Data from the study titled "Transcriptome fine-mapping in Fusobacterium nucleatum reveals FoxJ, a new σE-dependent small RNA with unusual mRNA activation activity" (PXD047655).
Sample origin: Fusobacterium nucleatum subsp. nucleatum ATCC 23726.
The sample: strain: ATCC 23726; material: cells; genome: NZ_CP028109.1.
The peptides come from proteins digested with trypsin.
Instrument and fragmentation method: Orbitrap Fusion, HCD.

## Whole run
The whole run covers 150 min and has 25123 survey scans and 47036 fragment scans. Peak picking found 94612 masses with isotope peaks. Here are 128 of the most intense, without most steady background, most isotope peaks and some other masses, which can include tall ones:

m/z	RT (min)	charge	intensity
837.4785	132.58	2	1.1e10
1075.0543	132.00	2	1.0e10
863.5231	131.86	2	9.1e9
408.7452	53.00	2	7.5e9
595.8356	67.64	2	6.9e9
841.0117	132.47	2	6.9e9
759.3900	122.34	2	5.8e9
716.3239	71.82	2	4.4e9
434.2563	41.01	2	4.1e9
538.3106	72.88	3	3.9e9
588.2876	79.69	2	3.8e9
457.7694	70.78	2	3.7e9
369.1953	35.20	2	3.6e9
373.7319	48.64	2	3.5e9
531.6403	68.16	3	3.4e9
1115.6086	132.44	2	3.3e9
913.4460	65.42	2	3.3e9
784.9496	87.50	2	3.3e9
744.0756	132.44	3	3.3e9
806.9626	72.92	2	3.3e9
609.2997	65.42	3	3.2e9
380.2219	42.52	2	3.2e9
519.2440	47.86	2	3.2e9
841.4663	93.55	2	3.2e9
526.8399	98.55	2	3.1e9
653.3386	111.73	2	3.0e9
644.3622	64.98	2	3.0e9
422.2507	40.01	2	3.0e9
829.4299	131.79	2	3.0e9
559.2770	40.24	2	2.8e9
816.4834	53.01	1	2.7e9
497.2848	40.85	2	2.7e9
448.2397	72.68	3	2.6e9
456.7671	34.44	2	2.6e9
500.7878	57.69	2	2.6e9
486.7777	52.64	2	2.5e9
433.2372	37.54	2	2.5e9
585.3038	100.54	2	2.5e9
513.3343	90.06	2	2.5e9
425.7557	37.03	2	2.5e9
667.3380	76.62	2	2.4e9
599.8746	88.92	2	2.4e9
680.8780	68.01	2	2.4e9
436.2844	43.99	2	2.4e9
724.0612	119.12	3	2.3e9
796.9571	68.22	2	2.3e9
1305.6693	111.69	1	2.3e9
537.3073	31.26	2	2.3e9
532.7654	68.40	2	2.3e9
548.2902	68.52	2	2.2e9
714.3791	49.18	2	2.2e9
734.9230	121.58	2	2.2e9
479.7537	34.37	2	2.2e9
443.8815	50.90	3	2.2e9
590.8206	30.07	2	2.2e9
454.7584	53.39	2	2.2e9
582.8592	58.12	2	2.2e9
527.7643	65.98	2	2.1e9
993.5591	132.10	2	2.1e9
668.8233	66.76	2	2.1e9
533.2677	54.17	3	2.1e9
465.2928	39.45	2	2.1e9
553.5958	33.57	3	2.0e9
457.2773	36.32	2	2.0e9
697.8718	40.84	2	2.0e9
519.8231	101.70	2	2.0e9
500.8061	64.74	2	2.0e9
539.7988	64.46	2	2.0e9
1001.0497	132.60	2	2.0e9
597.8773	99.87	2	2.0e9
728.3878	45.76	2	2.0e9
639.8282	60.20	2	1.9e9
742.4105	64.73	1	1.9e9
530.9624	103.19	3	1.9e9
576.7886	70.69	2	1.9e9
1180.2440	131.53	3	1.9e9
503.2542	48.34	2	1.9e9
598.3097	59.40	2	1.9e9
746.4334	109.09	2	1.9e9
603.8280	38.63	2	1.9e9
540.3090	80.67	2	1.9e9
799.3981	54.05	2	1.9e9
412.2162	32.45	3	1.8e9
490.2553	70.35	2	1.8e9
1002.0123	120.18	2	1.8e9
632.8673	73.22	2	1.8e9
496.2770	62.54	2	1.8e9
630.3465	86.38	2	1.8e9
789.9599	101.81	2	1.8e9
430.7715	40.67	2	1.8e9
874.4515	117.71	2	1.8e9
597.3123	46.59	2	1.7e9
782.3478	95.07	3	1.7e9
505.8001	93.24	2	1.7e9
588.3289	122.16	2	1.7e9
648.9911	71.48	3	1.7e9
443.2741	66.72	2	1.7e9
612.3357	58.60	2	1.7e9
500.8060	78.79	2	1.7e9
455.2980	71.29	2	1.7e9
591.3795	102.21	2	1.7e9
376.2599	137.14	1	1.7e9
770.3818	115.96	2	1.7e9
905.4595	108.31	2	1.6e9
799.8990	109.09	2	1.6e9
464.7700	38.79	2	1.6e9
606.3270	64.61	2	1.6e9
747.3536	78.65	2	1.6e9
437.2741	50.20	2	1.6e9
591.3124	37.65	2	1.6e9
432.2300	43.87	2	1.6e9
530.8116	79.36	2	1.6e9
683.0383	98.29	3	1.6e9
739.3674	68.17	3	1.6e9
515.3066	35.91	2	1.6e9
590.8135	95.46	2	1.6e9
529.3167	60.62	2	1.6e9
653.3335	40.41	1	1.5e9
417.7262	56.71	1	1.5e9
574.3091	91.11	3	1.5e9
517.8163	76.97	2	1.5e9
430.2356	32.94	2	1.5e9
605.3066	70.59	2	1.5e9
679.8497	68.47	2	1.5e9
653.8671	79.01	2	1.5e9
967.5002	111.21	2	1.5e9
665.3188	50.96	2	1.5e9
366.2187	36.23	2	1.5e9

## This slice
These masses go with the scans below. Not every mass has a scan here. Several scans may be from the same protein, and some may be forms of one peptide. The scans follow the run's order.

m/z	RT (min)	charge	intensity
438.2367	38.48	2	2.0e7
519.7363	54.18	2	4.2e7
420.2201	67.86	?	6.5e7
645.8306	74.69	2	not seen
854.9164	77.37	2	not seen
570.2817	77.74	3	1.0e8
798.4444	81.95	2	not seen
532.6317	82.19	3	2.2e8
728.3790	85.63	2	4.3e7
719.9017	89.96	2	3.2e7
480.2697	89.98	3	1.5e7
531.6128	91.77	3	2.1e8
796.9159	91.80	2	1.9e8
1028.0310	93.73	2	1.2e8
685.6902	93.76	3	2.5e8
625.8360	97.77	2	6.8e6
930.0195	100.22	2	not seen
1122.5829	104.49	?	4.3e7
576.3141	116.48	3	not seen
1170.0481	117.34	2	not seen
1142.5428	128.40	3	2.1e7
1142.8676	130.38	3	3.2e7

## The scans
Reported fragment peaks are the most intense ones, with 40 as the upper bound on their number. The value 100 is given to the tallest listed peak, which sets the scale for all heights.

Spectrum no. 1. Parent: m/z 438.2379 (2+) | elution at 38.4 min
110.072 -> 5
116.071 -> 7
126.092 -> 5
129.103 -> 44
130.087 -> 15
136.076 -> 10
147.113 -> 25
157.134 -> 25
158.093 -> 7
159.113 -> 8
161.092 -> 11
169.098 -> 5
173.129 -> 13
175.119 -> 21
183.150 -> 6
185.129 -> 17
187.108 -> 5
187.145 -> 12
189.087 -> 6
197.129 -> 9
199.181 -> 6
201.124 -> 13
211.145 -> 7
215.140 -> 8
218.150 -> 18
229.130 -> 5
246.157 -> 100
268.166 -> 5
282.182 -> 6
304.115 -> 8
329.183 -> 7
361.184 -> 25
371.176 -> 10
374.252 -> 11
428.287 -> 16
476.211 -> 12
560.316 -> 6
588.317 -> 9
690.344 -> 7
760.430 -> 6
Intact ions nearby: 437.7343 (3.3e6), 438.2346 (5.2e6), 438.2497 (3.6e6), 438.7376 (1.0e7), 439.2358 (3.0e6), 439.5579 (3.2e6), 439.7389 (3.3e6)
Peptide candidates:
* TSVC(cam)PLAK (almost certain)
From: ThiF family protein (HMPREF0397_0601, D5RBL6)
Assignments: y(1)-H2O 129.103, y(1)-NH3 130.087, y(1) 147.113, a(2) 161.092, b(2) 189.087, y(2)-NH3 201.124, y(2) 218.150, int(PLA) 282.182, int(C(cam)PL) 371.176, y(4) 428.287, y(5) 588.317

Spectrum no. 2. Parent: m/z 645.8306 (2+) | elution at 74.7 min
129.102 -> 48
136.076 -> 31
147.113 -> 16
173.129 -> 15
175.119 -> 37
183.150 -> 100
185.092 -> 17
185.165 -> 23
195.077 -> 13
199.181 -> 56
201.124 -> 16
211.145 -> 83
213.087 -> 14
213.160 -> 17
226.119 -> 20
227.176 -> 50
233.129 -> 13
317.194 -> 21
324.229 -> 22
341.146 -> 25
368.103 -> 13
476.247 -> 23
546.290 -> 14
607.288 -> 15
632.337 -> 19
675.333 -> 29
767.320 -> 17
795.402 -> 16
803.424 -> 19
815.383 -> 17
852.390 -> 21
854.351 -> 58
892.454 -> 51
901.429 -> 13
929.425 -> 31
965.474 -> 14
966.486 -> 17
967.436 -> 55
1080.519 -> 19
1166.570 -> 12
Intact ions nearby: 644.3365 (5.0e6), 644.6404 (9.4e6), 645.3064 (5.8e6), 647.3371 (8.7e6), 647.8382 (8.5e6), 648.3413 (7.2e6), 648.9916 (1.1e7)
Peptide candidates:
* IPIISC(cam)MGTGNK (almost certain)
From: ThiF family protein (HMPREF0397_0601, D5RBL6)
Assignments: y(1)-H2O 129.102, y(1) 147.113, a(2) 183.150, b(2) 211.145, b(3) 324.229, y(5) 476.247, y(6) 607.288, y(7) 767.320, y(8) 854.351, y(9) 967.436, y(10) 1080.519
Another precursor seems to contribute: DPNPQDVEAYKEELER, charge 3, m/z 644.64; its peaks: y(1) 175.119, b(2) 213.087, y(4) 546.290, y(5) 675.333, y(6) 803.424, y(7) 966.486, y(9) 1166.570

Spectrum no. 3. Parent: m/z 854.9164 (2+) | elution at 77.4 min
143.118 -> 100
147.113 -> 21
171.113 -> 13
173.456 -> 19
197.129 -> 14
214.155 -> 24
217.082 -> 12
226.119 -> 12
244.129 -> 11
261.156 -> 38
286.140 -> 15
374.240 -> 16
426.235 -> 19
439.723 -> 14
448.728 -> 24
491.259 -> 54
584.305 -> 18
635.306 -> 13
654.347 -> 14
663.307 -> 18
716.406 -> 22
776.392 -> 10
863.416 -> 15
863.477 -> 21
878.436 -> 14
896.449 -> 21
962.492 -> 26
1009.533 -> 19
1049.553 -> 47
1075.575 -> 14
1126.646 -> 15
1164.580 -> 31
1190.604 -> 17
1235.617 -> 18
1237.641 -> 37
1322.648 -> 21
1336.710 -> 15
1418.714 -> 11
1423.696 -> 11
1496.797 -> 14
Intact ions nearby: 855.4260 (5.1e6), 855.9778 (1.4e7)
Peptide candidates:
* VADTSADWFNIRGEK (almost certain)
From: Autotransporter domain-containing protein (C7Y58_04335, A0ABM6TPN3)
Assignments: a(2) 143.118, y(1) 147.113, b(2) 171.113, b(3) 286.140, y(6) 716.406, y(7) 863.477, y(8) 1049.553, y(9) 1164.580, y(10) 1235.617, y(11) 1322.648, y(12) 1423.696

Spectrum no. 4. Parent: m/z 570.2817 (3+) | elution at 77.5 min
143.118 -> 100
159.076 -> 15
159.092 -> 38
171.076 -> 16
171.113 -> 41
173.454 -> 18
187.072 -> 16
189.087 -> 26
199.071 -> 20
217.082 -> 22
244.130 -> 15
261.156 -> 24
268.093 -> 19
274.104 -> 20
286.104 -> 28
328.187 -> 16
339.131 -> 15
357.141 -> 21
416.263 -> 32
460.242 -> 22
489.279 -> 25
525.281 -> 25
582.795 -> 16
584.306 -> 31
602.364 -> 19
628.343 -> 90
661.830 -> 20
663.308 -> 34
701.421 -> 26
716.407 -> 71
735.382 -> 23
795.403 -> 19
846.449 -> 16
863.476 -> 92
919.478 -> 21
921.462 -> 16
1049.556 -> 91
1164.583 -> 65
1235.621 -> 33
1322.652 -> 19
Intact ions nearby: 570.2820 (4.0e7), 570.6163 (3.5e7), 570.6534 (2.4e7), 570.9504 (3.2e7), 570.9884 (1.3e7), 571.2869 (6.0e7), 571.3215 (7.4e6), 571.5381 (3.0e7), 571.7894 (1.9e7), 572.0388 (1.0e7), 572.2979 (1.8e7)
The same neutral mass as scan 3, in a different charge state and at about the same time. Shared peaks include scan 3's b(2), y(6), y(7), y(8), y(9), y(10) and y(11).
Peptide candidates:
* VADTSADWFNIRGEK (almost certain)
From: Autotransporter domain-containing protein (C7Y58_04335, A0ABM6TPN3)
Assignments: a(2) 143.118, int(SA) 159.076, W immonium 159.092, int(TS-H2O) 171.076, b(2) 171.113, int(AD) 187.072, int(TS) 189.087, int(DT-H2O) 199.071, int(DT) 217.082, int(SAD) 274.104, y(4) 489.279, y(8)²⁺ 525.281, y(9)²⁺ 582.795, y(5) 602.364, y(11)²⁺ 661.830, y(6) 716.407, y(7)-NH3 846.449, y(7) 863.476, y(8) 1049.556, y(9) 1164.583, y(10) 1235.621, y(11) 1322.652

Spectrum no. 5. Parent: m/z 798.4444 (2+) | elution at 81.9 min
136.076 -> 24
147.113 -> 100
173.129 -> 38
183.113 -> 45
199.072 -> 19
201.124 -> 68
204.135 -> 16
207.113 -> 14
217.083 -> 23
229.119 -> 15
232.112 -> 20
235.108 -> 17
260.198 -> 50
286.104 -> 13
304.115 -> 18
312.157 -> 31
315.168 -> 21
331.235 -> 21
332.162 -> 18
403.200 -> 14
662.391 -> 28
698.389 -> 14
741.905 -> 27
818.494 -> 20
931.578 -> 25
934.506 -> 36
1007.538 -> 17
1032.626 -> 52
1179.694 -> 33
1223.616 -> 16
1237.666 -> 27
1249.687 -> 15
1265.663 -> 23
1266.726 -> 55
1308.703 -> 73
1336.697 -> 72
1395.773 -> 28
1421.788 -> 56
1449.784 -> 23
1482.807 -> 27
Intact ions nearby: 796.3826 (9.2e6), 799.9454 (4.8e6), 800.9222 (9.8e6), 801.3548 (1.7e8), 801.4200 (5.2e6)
Peptide candidates:
* LSESFTLRPYAALK (almost certain)
From: Autotransporter domain-containing protein (C7Y58_04335, A0ABM6TPN3)
Assignments: Y immonium 136.076, y(1) 147.113, a(2) 173.129, b(2)-H2O 183.113, int(SE-H2O) 199.072, b(2) 201.124, int(SF-CO) 207.113, int(SE) 217.083, int(SF) 235.108, y(2) 260.198, int(SES-H2O) 286.104, int(SES) 304.115, b(3)-H2O 312.157, y(3) 331.235, int(PYA) 332.162, int(PYAA) 403.200, y(6) 662.391, y(12)²⁺ 698.389, y(13)²⁺ 741.905, y(7) 818.494, y(8) 931.578, b(8) 934.506, y(9) 1032.626, y(10) 1179.694, a(11) 1237.666, b(11) 1265.663, y(11) 1266.726, a(12) 1308.703, b(12) 1336.697, y(12) 1395.773, a(13) 1421.788, b(13) 1449.784, y(13) 1482.807

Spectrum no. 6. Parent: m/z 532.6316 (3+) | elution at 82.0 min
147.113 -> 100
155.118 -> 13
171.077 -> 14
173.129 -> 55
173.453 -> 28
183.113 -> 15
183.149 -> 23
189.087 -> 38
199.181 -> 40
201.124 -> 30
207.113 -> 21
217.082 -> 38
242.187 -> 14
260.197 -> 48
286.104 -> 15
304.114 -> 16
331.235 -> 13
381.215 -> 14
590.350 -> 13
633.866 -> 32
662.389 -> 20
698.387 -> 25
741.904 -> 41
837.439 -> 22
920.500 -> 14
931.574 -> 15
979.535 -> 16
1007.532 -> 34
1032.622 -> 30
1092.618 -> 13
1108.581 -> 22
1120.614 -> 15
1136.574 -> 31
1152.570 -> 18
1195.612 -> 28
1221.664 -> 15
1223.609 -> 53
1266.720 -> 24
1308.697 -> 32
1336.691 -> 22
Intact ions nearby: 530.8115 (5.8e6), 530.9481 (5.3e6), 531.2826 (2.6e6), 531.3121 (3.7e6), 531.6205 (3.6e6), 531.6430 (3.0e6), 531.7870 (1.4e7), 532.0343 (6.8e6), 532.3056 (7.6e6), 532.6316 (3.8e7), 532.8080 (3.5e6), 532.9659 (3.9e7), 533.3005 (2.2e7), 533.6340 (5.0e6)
Same neutral mass as scan 5, in a different charge state and at about the same time. Recurring here: scan 5's y(2), y(3), y(6), y(8), y(9), y(11), y(12)²⁺ and y(13)²⁺.
Peptide candidates:
* LSESFTLRPYAALK (almost certain)
From: Autotransporter domain-containing protein (C7Y58_04335, A0ABM6TPN3)
Assignments: y(1) 147.113, a(2) 173.129, b(2)-H2O 183.113, int(SE-CO) 189.087, b(2) 201.124, int(SE) 217.082, y(2)-H2O 242.187, y(2) 260.197, int(SES-H2O) 286.104, int(SES) 304.114, y(3) 331.235, y(10)²⁺ 590.350, y(11)²⁺ 633.866, y(6) 662.389, y(12)²⁺ 698.387, y(13)²⁺ 741.904, y(8) 931.574, y(9) 1032.622, y(11) 1266.720, a(12) 1308.697, b(12) 1336.691

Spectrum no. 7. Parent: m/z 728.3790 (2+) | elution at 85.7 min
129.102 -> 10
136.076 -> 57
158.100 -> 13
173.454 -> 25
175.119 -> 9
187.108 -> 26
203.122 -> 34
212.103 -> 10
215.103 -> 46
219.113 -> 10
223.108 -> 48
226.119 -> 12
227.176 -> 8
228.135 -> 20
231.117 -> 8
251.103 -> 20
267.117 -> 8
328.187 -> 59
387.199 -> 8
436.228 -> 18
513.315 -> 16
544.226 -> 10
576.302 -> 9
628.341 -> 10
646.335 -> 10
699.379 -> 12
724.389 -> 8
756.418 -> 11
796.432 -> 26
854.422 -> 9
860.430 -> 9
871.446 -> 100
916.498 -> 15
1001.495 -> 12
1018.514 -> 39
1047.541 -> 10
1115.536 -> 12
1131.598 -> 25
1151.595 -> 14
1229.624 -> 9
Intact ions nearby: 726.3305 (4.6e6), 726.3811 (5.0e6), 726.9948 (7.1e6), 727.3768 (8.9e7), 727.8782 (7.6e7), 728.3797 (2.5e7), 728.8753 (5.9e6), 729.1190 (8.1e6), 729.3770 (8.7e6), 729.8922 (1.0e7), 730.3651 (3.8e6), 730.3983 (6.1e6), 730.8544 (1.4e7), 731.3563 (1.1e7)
Peptide candidates: none found

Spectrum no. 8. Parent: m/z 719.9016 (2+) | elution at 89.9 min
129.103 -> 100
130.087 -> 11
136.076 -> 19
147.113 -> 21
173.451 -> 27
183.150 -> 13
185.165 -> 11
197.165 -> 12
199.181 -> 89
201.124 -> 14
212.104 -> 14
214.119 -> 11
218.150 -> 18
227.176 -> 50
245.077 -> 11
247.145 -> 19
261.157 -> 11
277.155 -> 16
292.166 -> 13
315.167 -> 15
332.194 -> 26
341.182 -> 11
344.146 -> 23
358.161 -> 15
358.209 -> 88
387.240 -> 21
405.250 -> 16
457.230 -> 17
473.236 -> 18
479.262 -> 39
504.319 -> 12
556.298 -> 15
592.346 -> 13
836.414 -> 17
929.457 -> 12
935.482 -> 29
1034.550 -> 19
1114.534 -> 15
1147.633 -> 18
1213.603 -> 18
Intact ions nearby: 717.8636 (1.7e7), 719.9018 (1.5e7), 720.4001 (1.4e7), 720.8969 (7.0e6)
Peptide candidates:
* KYLVVDEIFNAK (almost certain)
From: Autotransporter domain-containing protein (C7Y58_04335, A0ABM6TPN3)
Assignments: y(1)-H2O 129.103, y(1)-NH3 130.087, Y immonium 136.076, y(1) 147.113, y(2)-NH3 201.124, y(2) 218.150, b(2) 292.166, y(3)-NH3 315.167, y(3) 332.194, int(VDE) 344.146, int(DEI) 358.161, b(3)-H2O 387.240, b(3) 405.250, int(VDEI) 457.230, y(4) 479.262, b(4) 504.319, y(5) 592.346, y(7) 836.414, y(8) 935.482, y(9) 1034.550, y(10) 1147.633
Another precursor seems to contribute: IIVNADDLLDPNK, charge 2, m/z 720.39; its peaks: b(2) 227.176, y(2) 261.157, y(3) 358.209, y(4) 473.236, y(8) 929.457, y(10) 1114.534, y(11) 1213.603

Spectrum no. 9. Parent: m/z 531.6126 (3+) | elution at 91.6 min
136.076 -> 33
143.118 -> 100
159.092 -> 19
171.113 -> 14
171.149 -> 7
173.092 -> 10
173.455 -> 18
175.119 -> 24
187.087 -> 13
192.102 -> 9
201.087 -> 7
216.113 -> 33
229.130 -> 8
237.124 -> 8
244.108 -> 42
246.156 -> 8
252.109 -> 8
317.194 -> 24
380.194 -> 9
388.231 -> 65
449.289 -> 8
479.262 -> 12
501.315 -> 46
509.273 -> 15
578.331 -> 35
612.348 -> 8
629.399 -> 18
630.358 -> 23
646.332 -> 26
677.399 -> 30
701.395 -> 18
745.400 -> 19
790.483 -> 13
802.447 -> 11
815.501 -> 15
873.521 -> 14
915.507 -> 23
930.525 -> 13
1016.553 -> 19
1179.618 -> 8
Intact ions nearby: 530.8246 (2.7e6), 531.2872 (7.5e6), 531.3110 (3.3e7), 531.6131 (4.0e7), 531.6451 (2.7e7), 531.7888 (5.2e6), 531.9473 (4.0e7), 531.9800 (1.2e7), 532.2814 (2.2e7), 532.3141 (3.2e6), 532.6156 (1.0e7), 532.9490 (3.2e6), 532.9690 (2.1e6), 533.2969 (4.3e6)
Peptide candidates:
* GIGWYTGIVHNTFK (almost certain)
From: Autotransporter domain-containing protein (C7Y58_04335, A0ABM6TPN3)
Assignments: Y immonium 136.076, a(2) 143.118, W immonium 159.092, b(2) 171.113, y(4) 509.273, y(5) 646.332, y(6) 745.400, y(8) 915.507, y(9) 1016.553, y(10) 1179.618
Another precursor seems to contribute: VVLHEVLTAELAAAR, charge 3, m/z 531.31; its peaks: y(1) 175.119, y(2) 246.156, y(3) 317.194, y(4) 388.231, b(4) 449.289, y(5) 501.315, b(5) 578.331, y(6) 630.358, b(6) 677.399, y(7) 701.395, b(7) 790.483, y(8) 802.447

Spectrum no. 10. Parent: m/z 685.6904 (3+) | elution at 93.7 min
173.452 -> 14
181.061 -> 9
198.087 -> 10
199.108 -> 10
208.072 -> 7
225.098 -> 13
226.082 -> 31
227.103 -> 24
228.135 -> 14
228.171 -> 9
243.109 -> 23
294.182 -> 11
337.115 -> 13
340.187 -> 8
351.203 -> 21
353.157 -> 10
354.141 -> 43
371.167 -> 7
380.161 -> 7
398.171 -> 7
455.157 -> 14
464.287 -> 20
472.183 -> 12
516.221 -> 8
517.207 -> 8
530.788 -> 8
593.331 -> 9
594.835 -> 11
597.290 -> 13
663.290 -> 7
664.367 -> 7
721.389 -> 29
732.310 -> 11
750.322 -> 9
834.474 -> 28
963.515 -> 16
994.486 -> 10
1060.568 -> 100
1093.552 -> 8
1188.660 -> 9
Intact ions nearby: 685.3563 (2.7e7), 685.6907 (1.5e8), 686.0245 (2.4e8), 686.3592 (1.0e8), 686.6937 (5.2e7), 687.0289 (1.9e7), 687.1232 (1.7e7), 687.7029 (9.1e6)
Peptide candidates:
* QNQYFSVKPEIGAELGFK (almost certain)
From: Autotransporter domain-containing protein (C7Y58_04335, A0ABM6TPN3)
Assignments: int(PE-CO) 199.108, b(2)-H2O 225.098, b(2)-NH3 226.082, int(PE) 227.103, int(VK) 228.171, b(2) 243.109, y(2) 294.182, int(PEI) 340.187, y(3) 351.203, b(3)-H2O 353.157, b(3)-NH3 354.141, b(3) 371.167, int(YFS-H2O) 380.161, int(YFS) 398.171, y(4) 464.287, b(4)-H2O 516.221, b(4)-NH3 517.207, y(10)²⁺ 530.788, y(5) 593.331, y(11)²⁺ 594.835, int(PEIGAE) 597.290, b(5)-H2O 663.290, y(6) 664.367, y(7) 721.389, b(6)-H2O 750.322, y(8) 834.474, y(9) 963.515, y(10) 1060.568, y(11) 1188.660

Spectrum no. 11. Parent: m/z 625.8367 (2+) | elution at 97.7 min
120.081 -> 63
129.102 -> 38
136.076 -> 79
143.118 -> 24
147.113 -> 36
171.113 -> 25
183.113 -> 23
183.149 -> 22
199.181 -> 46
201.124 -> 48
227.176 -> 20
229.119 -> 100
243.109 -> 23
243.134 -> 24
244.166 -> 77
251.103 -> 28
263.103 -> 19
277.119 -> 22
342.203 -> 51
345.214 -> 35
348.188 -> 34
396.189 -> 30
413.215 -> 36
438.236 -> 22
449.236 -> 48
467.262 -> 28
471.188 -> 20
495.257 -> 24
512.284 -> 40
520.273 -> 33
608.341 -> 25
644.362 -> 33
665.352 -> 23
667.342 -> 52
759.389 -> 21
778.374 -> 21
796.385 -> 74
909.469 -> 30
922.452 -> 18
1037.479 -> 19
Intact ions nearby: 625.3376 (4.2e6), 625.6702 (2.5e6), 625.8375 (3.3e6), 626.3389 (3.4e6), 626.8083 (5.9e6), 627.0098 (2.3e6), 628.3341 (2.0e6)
Peptide candidates:
* LDLIEFATNSK (almost certain)
From: ThiF family protein (HMPREF0397_0601, D5RBL6)
Assignments: F immonium 120.081, y(1)-H2O 129.102, y(1) 147.113, int(LI-CO) 199.181, a(2) 201.124, int(LI) 227.176, b(2) 229.119, int(IE) 243.134, int(EF) 277.119, b(3) 342.203, y(3) 348.188, y(4) 449.236, y(5) 520.273, y(6) 667.342, y(7)-H2O 778.374, y(7) 796.385, y(8) 909.469

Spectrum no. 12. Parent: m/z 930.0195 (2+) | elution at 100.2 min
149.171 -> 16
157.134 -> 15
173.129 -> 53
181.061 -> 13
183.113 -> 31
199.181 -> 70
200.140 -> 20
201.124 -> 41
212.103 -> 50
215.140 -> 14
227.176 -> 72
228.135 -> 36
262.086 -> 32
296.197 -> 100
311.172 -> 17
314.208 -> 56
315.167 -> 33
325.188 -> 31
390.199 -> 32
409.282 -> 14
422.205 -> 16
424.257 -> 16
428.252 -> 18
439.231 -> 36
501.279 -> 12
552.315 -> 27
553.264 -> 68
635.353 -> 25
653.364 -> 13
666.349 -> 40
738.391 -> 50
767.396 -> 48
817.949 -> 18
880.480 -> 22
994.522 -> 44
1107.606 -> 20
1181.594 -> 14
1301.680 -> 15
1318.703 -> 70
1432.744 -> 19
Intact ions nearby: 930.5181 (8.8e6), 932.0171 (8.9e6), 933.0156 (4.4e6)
Peptide candidates:
* ILSINPNINLTIYNEK (almost certain)
From: ThiF family protein (HMPREF0397_0601, D5RBL6)
Assignments: int(LS-CO) 173.129, int(LS-H2O) 183.113, a(2) 199.181, int(IN-CO) 200.140, int(LS) 201.124, int(NP) 212.103, int(LT) 215.140, b(2) 227.176, int(IN) 228.135, b(3)-H2O 296.197, b(3) 314.208, int(SIN) 315.167, int(INP) 325.188, y(3) 390.199, b(4)-H2O 409.282, int(LSIN) 428.252, int(INPN) 439.231, int(PNINL) 552.315, y(4) 553.264, int(PNINLT) 653.364, y(5) 666.349, y(6) 767.396, y(7) 880.480, y(8) 994.522, y(9) 1107.606, y(11)-NH3 1301.680, y(11) 1318.703, y(12) 1432.744

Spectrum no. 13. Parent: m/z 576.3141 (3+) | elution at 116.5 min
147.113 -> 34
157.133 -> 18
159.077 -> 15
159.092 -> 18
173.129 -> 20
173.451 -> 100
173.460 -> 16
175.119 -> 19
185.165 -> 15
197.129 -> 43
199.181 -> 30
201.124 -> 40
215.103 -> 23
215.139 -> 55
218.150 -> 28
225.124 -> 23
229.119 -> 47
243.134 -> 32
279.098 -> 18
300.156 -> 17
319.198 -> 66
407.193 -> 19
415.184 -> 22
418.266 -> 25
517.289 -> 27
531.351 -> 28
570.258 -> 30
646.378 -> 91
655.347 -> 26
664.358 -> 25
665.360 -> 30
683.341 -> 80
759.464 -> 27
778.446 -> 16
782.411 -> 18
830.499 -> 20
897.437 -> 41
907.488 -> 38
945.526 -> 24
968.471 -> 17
Peptide candidates:
* KYDYIVDAIDLVTAK (almost certain)
From: ThiF family protein (HMPREF0397_0601, D5RBL6)
Assignments: y(1) 147.113, y(2)-NH3 201.124, int(VD) 215.103, y(2) 218.150, int(ID) 229.119, int(YD) 279.098, int(DAI) 300.156, y(3) 319.198, b(3) 407.193, int(DAID) 415.184, y(4) 418.266, y(5) 531.351, b(4) 570.258, y(6) 646.378, a(5) 655.347, b(5) 683.341, y(7) 759.464, b(6) 782.411, y(8) 830.499, b(7) 897.437, y(9) 945.526, b(8) 968.471

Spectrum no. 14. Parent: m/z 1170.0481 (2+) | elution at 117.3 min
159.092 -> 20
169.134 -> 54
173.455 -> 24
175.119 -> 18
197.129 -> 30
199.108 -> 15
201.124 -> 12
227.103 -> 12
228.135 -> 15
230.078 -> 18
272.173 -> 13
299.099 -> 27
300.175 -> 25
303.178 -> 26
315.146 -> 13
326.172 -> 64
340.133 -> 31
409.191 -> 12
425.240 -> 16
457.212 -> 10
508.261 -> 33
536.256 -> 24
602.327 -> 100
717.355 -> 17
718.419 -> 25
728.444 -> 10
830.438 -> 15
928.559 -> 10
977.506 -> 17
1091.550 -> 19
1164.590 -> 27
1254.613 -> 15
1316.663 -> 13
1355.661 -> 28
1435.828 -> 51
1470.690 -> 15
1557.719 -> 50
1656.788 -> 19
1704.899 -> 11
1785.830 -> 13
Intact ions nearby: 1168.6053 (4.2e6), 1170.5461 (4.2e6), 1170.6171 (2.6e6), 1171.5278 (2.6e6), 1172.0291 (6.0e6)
Peptide candidates:
* EPMPVEVSDTYNFLDGLEQR (almost certain)
From: Autotransporter domain-containing protein (C7Y58_04335, A0ABM6TPN3)
Assignments: int(PV-CO) 169.134, y(1) 175.119, int(PV) 197.129, a(2) 199.108, b(2) 227.103, y(2) 303.178, int(PVE) 326.172, b(3)-H2O 340.133, int(PVEV) 425.240, int(MPVE) 457.212, b(5)-H2O 536.256, y(5) 602.327, y(6) 717.355, y(7) 830.438, y(8) 977.506, y(9) 1091.550, y(10) 1254.613, y(11) 1355.661, y(12) 1470.690, y(13) 1557.719, y(14) 1656.788, y(15) 1785.830

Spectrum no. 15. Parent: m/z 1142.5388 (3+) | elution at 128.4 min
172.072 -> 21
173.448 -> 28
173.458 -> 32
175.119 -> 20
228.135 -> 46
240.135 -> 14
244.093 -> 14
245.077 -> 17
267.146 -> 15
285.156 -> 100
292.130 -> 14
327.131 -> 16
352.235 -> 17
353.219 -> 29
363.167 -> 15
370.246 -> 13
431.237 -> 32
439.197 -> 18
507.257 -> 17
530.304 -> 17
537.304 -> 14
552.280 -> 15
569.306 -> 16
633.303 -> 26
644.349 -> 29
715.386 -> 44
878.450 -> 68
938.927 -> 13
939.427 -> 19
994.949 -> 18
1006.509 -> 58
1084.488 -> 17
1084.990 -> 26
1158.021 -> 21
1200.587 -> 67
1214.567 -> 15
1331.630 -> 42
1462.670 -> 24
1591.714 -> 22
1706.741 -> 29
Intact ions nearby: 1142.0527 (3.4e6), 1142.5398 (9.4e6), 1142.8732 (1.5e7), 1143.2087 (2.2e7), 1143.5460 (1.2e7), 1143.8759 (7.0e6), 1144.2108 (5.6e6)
Peptide candidates:
* LNGIGNNESVLFYQAVDEMMGHQYANVQQR (almost certain)
From: Autotransporter domain-containing protein (C7Y58_04335, A0ABM6TPN3)
Assignments: int(NG) 172.072, y(1) 175.119, b(2) 228.135, int(NE) 244.093, int(DE) 245.077, b(3)-H2O 267.146, b(3) 285.156, int(YQ) 292.130, int(YQA) 363.167, y(3) 431.237, int(FYQ) 439.197, y(4) 530.304, b(6)-NH3 552.280, b(6) 569.306, y(5) 644.349, y(6) 715.386, y(7) 878.450, y(16)²⁺ 938.927, y(16)²⁺ isotope 939.427, y(8) 1006.509, y(18)²⁺ 1084.488, y(18)²⁺ isotope 1084.990, y(19)²⁺ 1158.021, y(10) 1200.587, y(20)²⁺ 1214.567, y(11) 1331.630, y(12) 1462.670, y(13) 1591.714, y(14) 1706.741

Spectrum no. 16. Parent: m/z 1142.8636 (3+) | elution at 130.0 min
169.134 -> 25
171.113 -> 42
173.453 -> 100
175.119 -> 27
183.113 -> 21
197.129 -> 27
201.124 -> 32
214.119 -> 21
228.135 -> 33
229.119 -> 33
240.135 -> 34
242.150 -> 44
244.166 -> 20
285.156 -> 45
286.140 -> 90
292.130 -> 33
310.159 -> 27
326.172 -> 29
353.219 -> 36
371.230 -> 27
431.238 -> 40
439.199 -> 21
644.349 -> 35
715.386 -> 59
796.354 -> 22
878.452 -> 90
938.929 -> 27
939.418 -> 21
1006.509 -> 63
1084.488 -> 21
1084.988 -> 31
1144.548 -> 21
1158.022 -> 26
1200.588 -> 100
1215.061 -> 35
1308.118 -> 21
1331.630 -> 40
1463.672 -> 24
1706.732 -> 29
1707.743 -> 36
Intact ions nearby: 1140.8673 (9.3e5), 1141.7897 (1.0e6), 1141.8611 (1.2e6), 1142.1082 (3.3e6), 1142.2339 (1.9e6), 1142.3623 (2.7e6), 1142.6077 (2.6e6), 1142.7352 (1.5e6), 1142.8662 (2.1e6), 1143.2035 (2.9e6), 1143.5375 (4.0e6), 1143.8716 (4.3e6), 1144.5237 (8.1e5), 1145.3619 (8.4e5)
Relative to scan 15, this peptide measures about 0.97 Da heavier. Shared peaks include scan 15's y(7), y(8), y(10), y(11), y(14), y(16)²⁺, y(18)²⁺ and y(19)²⁺.
Peptide candidates:
* LN(deam)GIGNNESVLFYQAVDEMMGHQYANVQQR (about even)
* LNGIGN(deam)NESVLFYQAVDEMMGHQYANVQQR (less likely)
* LNGIGNN(deam)ESVLFYQAVDEMMGHQYANVQQR (less likely)
The doubt is over which residue is modified.
From: Autotransporter domain-containing protein (C7Y58_04335, A0ABM6TPN3)
Assignments, taking the likeliest candidate: int(GI) 171.113, y(1) 175.119, a(2) 201.124, int(NV) 214.119, int(VQ) 228.135, b(2) 229.119, int(IGN) 285.156, b(3) 286.140, int(YQ) 292.130, y(3) 431.238, int(FYQ) 439.199, y(5) 644.349, y(6) 715.386, y(13)²⁺ 796.354, y(7) 878.452, y(16)²⁺ 938.929, y(8) 1006.509, y(18)²⁺ 1084.488, y(18)²⁺ isotope 1084.988, y(19)²⁺ 1158.022, y(10) 1200.588, y(11) 1331.630, y(14) 1706.732, y(14) isotope 1707.743

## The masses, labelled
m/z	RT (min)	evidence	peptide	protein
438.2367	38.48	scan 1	TSVC(cam)PLAK	ThiF family protein (D5RBL6)
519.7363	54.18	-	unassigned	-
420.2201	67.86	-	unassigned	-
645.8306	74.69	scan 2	IPIISC(cam)MGTGNK	ThiF family protein (D5RBL6)
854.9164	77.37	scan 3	VADTSADWFNIRGEK	Autotransporter domain-containing protein (A0ABM6TPN3)
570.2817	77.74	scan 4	VADTSADWFNIRGEK	Autotransporter domain-containing protein (A0ABM6TPN3)
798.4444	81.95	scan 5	LSESFTLRPYAALK	Autotransporter domain-containing protein (A0ABM6TPN3)
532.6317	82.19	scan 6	LSESFTLRPYAALK	Autotransporter domain-containing protein (A0ABM6TPN3)
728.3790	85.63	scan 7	unassigned	-
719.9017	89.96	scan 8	KYLVVDEIFNAK	Autotransporter domain-containing protein (A0ABM6TPN3)
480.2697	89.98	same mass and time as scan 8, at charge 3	KYLVVDEIFNAK	Autotransporter domain-containing protein (A0ABM6TPN3)
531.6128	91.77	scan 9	GIGWYTGIVHNTFK	Autotransporter domain-containing protein (A0ABM6TPN3)
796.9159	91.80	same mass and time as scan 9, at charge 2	GIGWYTGIVHNTFK	Autotransporter domain-containing protein (A0ABM6TPN3)
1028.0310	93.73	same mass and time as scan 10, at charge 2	QNQYFSVKPEIGAELGFK	Autotransporter domain-containing protein (A0ABM6TPN3)
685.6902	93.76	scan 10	QNQYFSVKPEIGAELGFK	Autotransporter domain-containing protein (A0ABM6TPN3)
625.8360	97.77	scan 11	LDLIEFATNSK	ThiF family protein (D5RBL6)
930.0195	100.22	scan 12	ILSINPNINLTIYNEK	ThiF family protein (D5RBL6)
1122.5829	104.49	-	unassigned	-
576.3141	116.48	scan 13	KYDYIVDAIDLVTAK	ThiF family protein (D5RBL6)
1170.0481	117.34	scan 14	EPMPVEVSDTYNFLDGLEQR	Autotransporter domain-containing protein (A0ABM6TPN3)
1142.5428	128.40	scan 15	LNGIGNNESVLFYQAVDEMMGHQYANVQQR	Autotransporter domain-containing protein (A0ABM6TPN3)
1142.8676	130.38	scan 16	LN(deam)GIGNNESVLFYQAVDEMMGHQYANVQQR (site uncertain)	Autotransporter domain-containing protein (A0ABM6TPN3)

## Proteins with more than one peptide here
- Scans 1, 2, 11, 12 and 13: 5 peptides of ThiF family protein (HMPREF0397_0601, D5RBL6). These scans cover residues 83-98, 112-149 and 163-170 of its 234 residues.
- Scans 3, 4, 5, 6, 8, 9, 10, 14, 15 and 16: 7 peptides of Autotransporter domain-containing protein (C7Y58_04335, A0ABM6TPN3). These scans cover residues 1736-1755, 1772-1801, 1870-1883, 1931-1942, 1962-1975, 1997-2014 and 2046-2060 of its 2105 residues.